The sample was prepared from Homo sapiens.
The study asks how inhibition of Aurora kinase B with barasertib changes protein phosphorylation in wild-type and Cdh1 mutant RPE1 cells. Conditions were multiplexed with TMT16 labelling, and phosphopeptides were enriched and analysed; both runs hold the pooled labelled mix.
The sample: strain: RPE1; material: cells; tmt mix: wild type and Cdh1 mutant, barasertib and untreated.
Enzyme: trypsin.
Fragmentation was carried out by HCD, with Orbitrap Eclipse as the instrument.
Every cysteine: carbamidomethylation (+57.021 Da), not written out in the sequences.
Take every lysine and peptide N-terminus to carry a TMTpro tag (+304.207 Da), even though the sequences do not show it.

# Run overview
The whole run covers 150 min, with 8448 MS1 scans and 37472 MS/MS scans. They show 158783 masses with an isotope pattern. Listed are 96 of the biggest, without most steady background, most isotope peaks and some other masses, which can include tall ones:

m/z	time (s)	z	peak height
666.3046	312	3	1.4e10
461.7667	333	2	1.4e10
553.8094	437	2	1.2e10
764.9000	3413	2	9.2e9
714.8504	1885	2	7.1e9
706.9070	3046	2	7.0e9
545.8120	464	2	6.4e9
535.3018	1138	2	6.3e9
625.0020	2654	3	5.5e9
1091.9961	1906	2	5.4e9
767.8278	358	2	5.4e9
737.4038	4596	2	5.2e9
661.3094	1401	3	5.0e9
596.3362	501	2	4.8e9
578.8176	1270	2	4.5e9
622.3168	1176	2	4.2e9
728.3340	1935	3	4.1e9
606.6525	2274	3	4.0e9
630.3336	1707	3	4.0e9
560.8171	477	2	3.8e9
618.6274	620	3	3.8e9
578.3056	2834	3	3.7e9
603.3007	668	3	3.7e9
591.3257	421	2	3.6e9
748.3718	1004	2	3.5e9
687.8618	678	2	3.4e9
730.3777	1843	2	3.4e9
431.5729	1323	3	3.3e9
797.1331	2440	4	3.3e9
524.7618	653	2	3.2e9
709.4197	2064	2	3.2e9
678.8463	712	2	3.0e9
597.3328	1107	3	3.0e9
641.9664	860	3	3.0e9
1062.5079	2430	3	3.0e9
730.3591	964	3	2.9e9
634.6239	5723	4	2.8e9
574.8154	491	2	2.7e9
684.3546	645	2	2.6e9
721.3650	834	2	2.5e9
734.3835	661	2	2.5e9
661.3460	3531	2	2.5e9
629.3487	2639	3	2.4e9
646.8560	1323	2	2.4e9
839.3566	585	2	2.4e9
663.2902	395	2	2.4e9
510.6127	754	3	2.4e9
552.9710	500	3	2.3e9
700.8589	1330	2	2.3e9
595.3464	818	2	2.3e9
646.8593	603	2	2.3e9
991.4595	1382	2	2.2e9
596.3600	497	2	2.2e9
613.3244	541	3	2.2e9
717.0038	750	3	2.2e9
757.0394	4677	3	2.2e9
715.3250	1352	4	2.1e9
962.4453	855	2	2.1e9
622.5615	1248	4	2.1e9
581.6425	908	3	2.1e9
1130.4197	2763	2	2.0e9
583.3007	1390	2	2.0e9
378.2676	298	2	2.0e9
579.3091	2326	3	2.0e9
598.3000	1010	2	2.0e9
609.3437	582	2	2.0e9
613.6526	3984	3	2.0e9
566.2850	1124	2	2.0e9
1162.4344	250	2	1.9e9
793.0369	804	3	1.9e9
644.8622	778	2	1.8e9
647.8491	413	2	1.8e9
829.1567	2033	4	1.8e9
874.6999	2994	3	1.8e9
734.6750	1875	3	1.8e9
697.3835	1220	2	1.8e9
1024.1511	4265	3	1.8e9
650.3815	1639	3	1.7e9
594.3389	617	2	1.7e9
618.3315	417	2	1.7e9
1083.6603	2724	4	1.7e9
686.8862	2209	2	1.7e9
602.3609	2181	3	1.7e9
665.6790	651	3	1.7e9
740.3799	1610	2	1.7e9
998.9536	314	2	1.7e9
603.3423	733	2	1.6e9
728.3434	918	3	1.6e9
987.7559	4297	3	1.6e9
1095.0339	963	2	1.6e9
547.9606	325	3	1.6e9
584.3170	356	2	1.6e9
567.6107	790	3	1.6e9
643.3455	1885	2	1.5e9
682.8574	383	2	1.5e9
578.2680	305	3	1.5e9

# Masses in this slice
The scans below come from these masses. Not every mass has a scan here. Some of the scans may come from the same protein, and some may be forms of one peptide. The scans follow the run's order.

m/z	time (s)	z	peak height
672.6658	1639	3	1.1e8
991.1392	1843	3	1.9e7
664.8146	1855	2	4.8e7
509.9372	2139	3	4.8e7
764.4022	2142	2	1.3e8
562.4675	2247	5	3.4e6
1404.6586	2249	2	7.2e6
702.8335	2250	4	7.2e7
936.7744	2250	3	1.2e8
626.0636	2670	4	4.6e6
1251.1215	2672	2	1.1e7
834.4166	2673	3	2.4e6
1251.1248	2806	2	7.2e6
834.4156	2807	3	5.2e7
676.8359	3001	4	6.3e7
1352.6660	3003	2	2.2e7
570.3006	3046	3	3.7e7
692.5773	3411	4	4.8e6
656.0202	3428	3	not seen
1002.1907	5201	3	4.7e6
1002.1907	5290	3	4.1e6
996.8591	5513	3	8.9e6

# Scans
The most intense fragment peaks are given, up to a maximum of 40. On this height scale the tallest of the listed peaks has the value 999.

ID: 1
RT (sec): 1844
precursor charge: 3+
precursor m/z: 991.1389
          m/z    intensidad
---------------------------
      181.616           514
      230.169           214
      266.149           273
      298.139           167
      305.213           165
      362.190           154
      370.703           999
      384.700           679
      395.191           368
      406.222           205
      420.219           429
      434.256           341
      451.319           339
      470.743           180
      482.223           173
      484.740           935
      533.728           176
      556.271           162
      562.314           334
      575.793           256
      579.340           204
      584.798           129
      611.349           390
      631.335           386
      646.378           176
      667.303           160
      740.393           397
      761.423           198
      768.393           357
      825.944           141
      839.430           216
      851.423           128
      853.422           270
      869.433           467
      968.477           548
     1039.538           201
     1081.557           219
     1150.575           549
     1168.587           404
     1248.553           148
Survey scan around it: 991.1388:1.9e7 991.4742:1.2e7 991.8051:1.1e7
Ions assigned: y1 +K = 451.319 | y2 +C = 611.349 | y3 +E = 740.393 | y3++ = 370.703 | y4 +E = 869.433 | y6 +AV = 1039.538 | y13++ = 853.422 | b1 +E = 434.256 | b2 +Q = 562.314 | b6++ = 533.728 | y3-NH3++ = 362.190 | y4-H2O = 851.423 | y7-NH3 = 1150.575 | y7-NH3++ = 575.793 | b3-H3PO4 = 631.335 | b4-H3PO4 = 768.393 | b4-H3PO4++ = 384.700 | b5-H3PO4 = 839.430 | b5-H3PO4++ = 420.219 | b6-H3PO4 = 968.477 | b6-H3PO4++ = 484.740 | b7-H3PO4 = 1081.557 | b8-H3PO4 = 1168.587 | b8-H2O = 1248.553 | b8-H3PO4++ = 584.798 | int(PPA) = 266.149 | int(PAE) = 298.139 | int(PPAE) = 395.191 | int(PPAES) = 482.223 | cleaved tag = 305.213
Proposed sequence: EQS[+79.9663]HAEISPPAESGQAVEECK (99%)

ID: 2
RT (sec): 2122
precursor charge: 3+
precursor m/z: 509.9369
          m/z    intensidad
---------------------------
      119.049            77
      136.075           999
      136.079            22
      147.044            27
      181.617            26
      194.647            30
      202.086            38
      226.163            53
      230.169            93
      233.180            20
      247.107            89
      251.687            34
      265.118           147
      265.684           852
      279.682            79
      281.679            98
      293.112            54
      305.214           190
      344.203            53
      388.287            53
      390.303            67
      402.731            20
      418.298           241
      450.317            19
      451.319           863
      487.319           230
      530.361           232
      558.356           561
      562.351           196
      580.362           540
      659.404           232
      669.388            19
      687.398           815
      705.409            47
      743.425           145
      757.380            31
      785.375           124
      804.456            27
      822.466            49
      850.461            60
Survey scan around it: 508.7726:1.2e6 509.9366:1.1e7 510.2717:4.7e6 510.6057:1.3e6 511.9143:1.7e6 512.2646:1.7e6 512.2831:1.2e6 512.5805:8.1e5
Ions assigned: y1 +K = 451.319 | y1++ = 226.163 | y2 +E = 580.362 | y3 +Y = 743.425 | b1 +L = 418.298 | b4 +S[+79.9663]AE = 785.375 | y2-H2O = 562.351 | y2-H2O++ = 281.679 | b2-H3PO4 = 487.319 | b3-H3PO4 = 558.356 | b4-H3PO4 = 687.398 | b5-H3PO4 = 850.461 | a1 = 390.303 | a4 = 757.380 | int(EY-CO) = 265.118 | int(EY) = 293.112 | imm. Y = 136.075 | cleaved tag = 305.214
Proposed sequence: LS[+79.9663]AEYEK (99%)

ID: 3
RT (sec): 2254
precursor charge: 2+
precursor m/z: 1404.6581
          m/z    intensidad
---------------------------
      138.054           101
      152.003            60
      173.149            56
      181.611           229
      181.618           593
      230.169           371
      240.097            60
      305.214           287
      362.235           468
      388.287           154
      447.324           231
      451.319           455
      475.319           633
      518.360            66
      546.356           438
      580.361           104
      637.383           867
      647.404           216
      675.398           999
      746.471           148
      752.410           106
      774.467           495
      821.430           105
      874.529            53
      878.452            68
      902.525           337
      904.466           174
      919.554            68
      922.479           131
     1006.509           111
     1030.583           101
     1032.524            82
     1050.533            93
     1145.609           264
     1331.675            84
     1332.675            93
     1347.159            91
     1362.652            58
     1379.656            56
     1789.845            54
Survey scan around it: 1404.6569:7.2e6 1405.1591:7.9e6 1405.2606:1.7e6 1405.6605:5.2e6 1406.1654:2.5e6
Ions assigned: y1 +K = 451.319 | y2 +E = 580.361 | y3 +G = 637.383 | y4 +D = 752.410 | b1 +G = 362.235 | b2 +L = 475.319 | b3 +A = 546.356 | b4 +E = 675.398 | b5 +V = 774.467 | b6 +Q = 902.525 | b7 +Q = 1030.583 | b8 +D = 1145.609 | b10 +GE = 1331.675 | y5-H3PO4 = 821.430 | y6-H3PO4 = 922.479 | y8-H3PO4 = 1050.533 | y11-H3PO4 = 1379.656 | a2 = 447.324 | a3 = 518.360 | a4 = 647.404 | a5 = 746.471 | a6 = 874.529 | cleaved tag = 305.214 | b10 13C = 1332.675
Proposed sequence: GLAEVQQDGEAEEGATS[+79.9663]DGEK (90%) or GLAEVQQDGEAEEGAT[+79.9663]SDGEK (10%)

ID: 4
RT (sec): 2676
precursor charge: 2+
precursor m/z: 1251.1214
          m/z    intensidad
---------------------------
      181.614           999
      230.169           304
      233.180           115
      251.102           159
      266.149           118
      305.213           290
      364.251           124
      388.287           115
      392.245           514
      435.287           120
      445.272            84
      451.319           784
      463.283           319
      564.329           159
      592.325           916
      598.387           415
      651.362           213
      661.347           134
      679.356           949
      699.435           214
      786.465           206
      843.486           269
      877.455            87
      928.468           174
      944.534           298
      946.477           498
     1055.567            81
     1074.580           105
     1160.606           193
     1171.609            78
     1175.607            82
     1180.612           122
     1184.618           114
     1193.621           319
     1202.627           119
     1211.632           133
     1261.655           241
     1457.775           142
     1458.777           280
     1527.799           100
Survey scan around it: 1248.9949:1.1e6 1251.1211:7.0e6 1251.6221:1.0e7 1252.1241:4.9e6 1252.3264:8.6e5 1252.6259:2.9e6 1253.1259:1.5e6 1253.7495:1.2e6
Ions assigned: y1 +K = 451.319 | y2 +F = 598.387 | y3 +T = 699.435 | y4 +S = 786.465 | y5 +G = 843.486 | y6 +T = 944.534 | y8 +SE = 1160.606 | y9 +T = 1261.655 | y11 +PV = 1457.775 | b1 +S = 392.245 | b2 +A = 463.283 | b3 +E = 592.325 | b4 +S = 679.356 | b6 +PT = 877.455 | y7-H2O = 1055.567 | b2-H2O = 445.272 | b4-H2O = 661.347 | b7-H3PO4 = 946.477 | a1 = 364.251 | a2 = 435.287 | a3 = 564.329 | a4 = 651.362 | cleaved tag = 305.213
Proposed sequence: SAESPTS[+79.9663]PVTSETGSTFK (98%)

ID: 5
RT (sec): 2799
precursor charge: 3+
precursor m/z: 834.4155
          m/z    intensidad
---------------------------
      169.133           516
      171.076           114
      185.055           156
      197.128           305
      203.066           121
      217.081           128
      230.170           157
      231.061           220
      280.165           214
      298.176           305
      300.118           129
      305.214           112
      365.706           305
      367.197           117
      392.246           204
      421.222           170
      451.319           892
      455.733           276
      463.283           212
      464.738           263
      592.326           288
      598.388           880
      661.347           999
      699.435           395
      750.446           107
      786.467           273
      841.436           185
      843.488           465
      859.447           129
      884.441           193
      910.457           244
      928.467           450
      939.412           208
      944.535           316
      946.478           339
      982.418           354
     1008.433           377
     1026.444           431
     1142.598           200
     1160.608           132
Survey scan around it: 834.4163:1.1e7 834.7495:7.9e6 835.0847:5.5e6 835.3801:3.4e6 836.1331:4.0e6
Same neutral mass as scan 4, in a different charge state, but 2 min later. A modification may sit on another residue here, which would move the fragments between the two sites. Recurring here: that scan's b3, y1, y2, y3, y4, y5, y6 and y8.
Ions assigned: y1 +K = 451.319 | y2 +F = 598.388 | y3 +T = 699.435 | y4 +S = 786.467 | y5 +G = 843.488 | y6 +T = 944.535 | y8 +SE = 1160.608 | b1 +S = 392.246 | b2 +A = 463.283 | b3 +E = 592.326 | b4-H3PO4 = 661.347 | b6-H3PO4 = 859.447 | b6-H2O = 939.412 | b7-H3PO4 = 946.478 | b7-H2O = 1026.444 | b9-H3PO4 = 1142.598 | int(PV-CO) = 169.133 | int(PV) = 197.128 | int(SE) = 217.081 | int(PVT-H2O) = 280.165 | int(PVT) = 298.176 | cleaved tag = 305.214
Proposed sequence: SAES[+79.9663]PTSPVTSETGSTFK (99%)

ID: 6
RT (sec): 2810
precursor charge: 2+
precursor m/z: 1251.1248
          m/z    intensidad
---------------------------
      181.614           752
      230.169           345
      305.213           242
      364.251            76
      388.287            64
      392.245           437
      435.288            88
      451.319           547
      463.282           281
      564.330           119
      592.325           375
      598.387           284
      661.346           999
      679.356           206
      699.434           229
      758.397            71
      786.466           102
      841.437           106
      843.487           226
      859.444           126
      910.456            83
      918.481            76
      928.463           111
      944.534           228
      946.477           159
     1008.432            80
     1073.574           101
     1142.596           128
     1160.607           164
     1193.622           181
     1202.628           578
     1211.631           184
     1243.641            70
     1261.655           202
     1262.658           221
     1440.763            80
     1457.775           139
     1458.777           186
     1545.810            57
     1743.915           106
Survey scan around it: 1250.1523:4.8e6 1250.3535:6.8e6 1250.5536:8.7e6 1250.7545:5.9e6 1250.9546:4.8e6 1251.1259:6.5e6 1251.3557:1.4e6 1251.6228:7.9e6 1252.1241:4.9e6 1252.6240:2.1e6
The same precursor as scan 4, but 2 min later. Recurring here: scan 4's y2, y3, y4, y5, y6, y8, y9 and y11.
Ions assigned: y1 +K = 451.319 | y2 +F = 598.387 | y3 +T = 699.434 | y4 +S = 786.466 | y5 +G = 843.487 | y6 +T = 944.534 | y7 +E = 1073.574 | y8 +S = 1160.607 | y9 +T = 1261.655 | y11 +PV = 1457.775 | b1 +S = 392.245 | b2 +A = 463.282 | b3 +E = 592.325 | b4 +S = 679.356 | b4-H2O = 661.346 | b5-H2O = 758.397 | b6-H2O = 859.444 | b7-H3PO4 = 946.477 | b9-H3PO4 = 1142.596 | b10-H3PO4 = 1243.641 | a1 = 364.251 | a2 = 435.288 | a3 = 564.330 | cleaved tag = 305.213 | y9 13C = 1262.658 | y11 13C = 1458.777
Proposed sequence: SAESPTS[+79.9663]PVTSETGSTFK (75%) or SAESPT[+79.9663]SPVTSETGSTFK (20%)

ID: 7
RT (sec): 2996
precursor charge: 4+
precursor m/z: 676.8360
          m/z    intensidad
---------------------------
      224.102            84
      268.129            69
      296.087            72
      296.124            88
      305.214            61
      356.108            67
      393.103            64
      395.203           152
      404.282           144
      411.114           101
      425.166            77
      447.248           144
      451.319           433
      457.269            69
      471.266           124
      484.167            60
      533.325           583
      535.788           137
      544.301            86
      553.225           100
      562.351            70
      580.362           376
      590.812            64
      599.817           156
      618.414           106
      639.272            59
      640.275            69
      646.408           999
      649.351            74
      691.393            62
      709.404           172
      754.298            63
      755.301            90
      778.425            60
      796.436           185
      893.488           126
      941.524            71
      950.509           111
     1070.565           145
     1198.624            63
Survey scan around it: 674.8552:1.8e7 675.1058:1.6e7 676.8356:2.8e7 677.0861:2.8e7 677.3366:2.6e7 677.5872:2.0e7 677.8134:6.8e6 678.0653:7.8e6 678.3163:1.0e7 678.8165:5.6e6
Ions assigned: y1 +K = 451.319 | y2 +E = 580.362 | y3 +E = 709.404 | y4 +S = 796.436 | y5 +P = 893.488 | y5++ = 447.248 | y6 +G = 950.509 | b1 +V = 404.282 | b2 +E = 533.325 | b3 +L = 646.408 | y2-H2O = 562.351 | y3-H2O = 691.393 | y4-H2O = 778.425 | b6-H3PO4 = 941.524 | b7-H3PO4 = 1070.565 | b8-H3PO4 = 1198.624 | a3 = 618.414 | cleaved tag = 305.214
Proposed sequence: VELPS[+79.9663]EEQVSGSQGPSEEK (99%)

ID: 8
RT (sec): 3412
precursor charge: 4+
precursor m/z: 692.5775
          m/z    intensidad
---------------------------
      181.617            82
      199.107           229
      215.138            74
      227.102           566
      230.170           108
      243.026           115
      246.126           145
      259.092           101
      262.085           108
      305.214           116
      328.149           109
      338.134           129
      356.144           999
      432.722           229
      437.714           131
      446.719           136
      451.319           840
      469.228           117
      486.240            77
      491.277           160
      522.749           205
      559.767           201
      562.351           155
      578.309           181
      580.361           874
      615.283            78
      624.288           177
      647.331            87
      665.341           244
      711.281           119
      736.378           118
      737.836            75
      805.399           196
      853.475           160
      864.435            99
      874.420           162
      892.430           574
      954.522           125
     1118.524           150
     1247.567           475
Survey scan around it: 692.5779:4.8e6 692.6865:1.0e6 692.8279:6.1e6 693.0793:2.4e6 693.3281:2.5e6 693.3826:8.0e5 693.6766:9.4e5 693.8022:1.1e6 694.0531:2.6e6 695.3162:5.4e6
Ions assigned: y1 +K = 451.319 | y2 +E = 580.361 | y4 +CL = 853.475 | y5 +T = 954.522 | b2 +GE = 491.277 | b3 +S = 578.309 | b4 +S = 665.341 | b5 +A = 736.378 | y2-H2O = 562.351 | b4-H2O = 647.331 | b6-H3PO4 = 805.399 | b7-H3PO4 = 892.430 | b9-H3PO4 = 1118.524 | b10-H3PO4 = 1247.567 | int(PE-CO) = 199.107 | int(IT) = 215.138 | int(PE) = 227.102 | int(EE) = 259.092 | int(TC) = 262.085 | int(PEE-H2O) = 338.134 | int(PEE) = 356.144 | int(PEEI) = 469.228 | int(PEEPEE) = 711.281 | cleaved tag = 305.214
Proposed sequence: GESSAS[+79.9663]SPEEPEEITCLEK (55%) or GESSASS[+79.9663]PEEPEEITCLEK (45%)

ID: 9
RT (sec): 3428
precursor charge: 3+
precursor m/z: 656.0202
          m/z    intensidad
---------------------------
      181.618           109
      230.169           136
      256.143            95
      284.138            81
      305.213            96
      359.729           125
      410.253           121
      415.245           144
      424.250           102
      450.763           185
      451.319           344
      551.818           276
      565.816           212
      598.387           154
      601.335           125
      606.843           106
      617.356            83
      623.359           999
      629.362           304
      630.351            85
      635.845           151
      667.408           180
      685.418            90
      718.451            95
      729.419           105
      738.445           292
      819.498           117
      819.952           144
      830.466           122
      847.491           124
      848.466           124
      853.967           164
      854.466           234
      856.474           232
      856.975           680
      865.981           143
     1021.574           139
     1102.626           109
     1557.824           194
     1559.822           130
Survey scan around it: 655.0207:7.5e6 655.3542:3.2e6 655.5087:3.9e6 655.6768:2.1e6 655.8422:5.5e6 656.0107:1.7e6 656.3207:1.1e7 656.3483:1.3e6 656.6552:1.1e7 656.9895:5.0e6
Ions assigned: y1 +K = 451.319 | y2 +F = 598.387 | b5 = 847.491 | b5++ = 424.250 | b7++ +PW = 565.816 | b8++ +A = 601.335 | y3-H3PO4 = 667.408 | y4-H3PO4 = 738.445 | y6-H3PO4 = 1021.574 | b3-H2O = 629.362 | b3-NH3 = 630.351 | b4-NH3 = 729.419 | b5-NH3 = 830.466 | b5-H2O++ = 415.245 | b9-H3PO4++ = 635.845 | a5 = 819.498 | precursor-H3PO4+++ = 623.359 | int(PW-CO) = 256.143 | int(PW) = 284.138 | cleaved tag = 305.213
Proposed sequence: REGVTPWAS[+79.9663]FK (99%)

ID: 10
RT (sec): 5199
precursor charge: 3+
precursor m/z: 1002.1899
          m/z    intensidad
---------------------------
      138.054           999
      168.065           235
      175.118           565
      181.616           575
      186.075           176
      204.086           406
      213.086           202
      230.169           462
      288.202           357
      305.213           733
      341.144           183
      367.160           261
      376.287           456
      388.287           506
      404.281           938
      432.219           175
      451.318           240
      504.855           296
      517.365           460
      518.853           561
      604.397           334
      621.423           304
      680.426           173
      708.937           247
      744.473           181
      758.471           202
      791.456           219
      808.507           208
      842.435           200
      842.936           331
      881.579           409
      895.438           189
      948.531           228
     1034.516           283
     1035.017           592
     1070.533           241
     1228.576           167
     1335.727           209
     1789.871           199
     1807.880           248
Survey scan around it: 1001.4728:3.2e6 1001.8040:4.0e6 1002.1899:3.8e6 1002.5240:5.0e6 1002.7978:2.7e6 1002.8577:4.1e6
Ions assigned: y1 +R = 175.118 | y3 +QE = 432.219 | b1 +V = 404.281 | b2 +L = 517.365 | b3 +S = 604.397 | b4++ +K = 518.853 | b7++ +PPE = 680.426 | b8++ +G = 708.937 | b9++ +V = 758.471 | a1 = 376.287 | cleaved tag = 305.213
Proposed sequence: VLSKPPEGVVSEVEM[+15.9949]LSS[+79.9663]QER (50%) or VLSKPPEGVVSEVEM[+15.9949]LS[+79.9663]SQER (20%) or VLSKPPEGVVS[+79.9663]EVEM[+15.9949]LSSQER (15%)

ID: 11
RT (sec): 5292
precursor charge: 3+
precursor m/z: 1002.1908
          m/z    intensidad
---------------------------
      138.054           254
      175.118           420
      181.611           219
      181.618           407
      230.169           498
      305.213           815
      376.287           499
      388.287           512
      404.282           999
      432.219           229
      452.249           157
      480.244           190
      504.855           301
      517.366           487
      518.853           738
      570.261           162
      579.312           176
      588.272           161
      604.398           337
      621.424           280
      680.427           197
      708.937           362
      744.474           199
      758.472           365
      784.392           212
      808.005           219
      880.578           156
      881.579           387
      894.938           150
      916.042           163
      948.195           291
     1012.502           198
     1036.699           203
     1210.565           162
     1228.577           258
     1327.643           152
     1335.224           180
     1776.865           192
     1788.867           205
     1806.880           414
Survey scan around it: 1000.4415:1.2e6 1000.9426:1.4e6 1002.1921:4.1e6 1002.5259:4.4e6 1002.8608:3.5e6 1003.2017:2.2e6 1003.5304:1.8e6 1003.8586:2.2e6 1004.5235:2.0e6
Ions assigned: y1 +R = 175.118 | y3 +QE = 432.219 | b1 +V = 404.282 | b2 +L = 517.366 | b3 +S = 604.398 | b4 +K = 1036.699 | b4++ = 518.853 | b7++ +PPE = 680.427 | b8++ +G = 708.937 | b9++ +V = 758.472 | b10++ +V = 808.005 | b12++ +SE = 916.042 | y5-H3PO4 = 588.272 | a1 = 376.287 | int(PPEGV) = 480.244 | int(PPEGVV) = 579.312 | cleaved tag = 305.213
Proposed sequence: VLSKPPEGVVSEVEM[+15.9949]LSS[+79.9663]QER (70%) or VLSKPPEGVVSEVEM[+15.9949]LS[+79.9663]SQER (25%)

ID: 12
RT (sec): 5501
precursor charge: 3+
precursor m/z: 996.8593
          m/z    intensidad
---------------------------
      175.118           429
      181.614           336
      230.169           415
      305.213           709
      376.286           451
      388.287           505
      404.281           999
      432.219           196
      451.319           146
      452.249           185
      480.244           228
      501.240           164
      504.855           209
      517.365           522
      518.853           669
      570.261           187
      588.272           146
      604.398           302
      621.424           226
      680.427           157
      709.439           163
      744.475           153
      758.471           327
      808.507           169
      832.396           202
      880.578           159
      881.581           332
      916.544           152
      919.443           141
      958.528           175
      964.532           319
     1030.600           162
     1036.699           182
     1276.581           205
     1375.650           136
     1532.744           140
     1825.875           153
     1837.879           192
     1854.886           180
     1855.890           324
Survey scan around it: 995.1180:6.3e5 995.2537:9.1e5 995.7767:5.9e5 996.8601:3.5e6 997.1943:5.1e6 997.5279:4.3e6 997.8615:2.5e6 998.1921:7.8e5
Ions assigned: y1 +R = 175.118 | y3 +QE = 432.219 | b1 +V = 404.281 | b2 +L = 517.365 | b3 +S = 604.398 | b4 +K = 1036.699 | b4++ = 518.853 | b7++ +PPE = 680.427 | b9++ +GV = 758.471 | y4-H3PO4 = 501.240 | y5-H3PO4 = 588.272 | y7-H3PO4 = 832.396 | y11-H3PO4 = 1276.581 | y12-H3PO4 = 1375.650 | y17-H3PO4 = 1854.886 | a1 = 376.286 | int(PPEGV) = 480.244 | cleaved tag = 305.213 | y17-H3PO4 13C = 1855.890
Proposed sequence: VLSKPPEGVVSEVEMLSS[+79.9663]QER (95%)

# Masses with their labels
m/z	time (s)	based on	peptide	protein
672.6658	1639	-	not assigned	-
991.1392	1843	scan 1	EQS[+79.9663]HAEISPPAESGQAVEECK	AKAP12
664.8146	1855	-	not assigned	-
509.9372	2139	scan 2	LS[+79.9663]AEYEK	AKAP12
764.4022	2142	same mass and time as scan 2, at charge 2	LS[+79.9663]AEYEK	AKAP12
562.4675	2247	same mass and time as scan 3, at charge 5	GLAEVQQDGEAEEGATS[+79.9663]DGEK (site uncertain)	AKAP12
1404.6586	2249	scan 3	GLAEVQQDGEAEEGATS[+79.9663]DGEK (site uncertain)	AKAP12
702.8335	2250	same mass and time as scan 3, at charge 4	GLAEVQQDGEAEEGATS[+79.9663]DGEK (site uncertain)	AKAP12
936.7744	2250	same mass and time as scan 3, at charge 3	GLAEVQQDGEAEEGATS[+79.9663]DGEK (site uncertain)	AKAP12
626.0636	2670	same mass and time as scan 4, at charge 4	SAESPTS[+79.9663]PVTSETGSTFK	AKAP12
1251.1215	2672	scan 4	SAESPTS[+79.9663]PVTSETGSTFK	AKAP12
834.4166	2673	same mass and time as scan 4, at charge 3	SAESPTS[+79.9663]PVTSETGSTFK	AKAP12
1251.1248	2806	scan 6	SAESPTS[+79.9663]PVTSETGSTFK (site uncertain)	AKAP12
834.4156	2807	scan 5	SAES[+79.9663]PTSPVTSETGSTFK	AKAP12
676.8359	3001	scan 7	VELPS[+79.9663]EEQVSGSQGPSEEK	AKAP12
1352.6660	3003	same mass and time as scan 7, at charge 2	VELPS[+79.9663]EEQVSGSQGPSEEK	AKAP12
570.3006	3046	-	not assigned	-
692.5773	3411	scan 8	GESSAS[+79.9663]SPEEPEEITCLEK (site uncertain)	AKAP12
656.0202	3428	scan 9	REGVTPWAS[+79.9663]FK	AKAP12
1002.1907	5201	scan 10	VLSKPPEGVVSEVEM[+15.9949]LSS[+79.9663]QER (site uncertain)	AKAP12
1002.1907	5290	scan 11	VLSKPPEGVVSEVEM[+15.9949]LSS[+79.9663]QER (site uncertain)	AKAP12
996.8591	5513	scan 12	VLSKPPEGVVSEVEMLSS[+79.9663]QER	AKAP12

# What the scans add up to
- Scans 1, 2, 3, 4, 5, 6, 7, 8, 9, 10, 11 and 12: 8 peptides of A-kinase anchor protein 12 (AKAP12, Q02952). These scans cover residues 246-266, 280-297, 370-395, 488-508, 563-602 and 604-614 of its 1782 residues.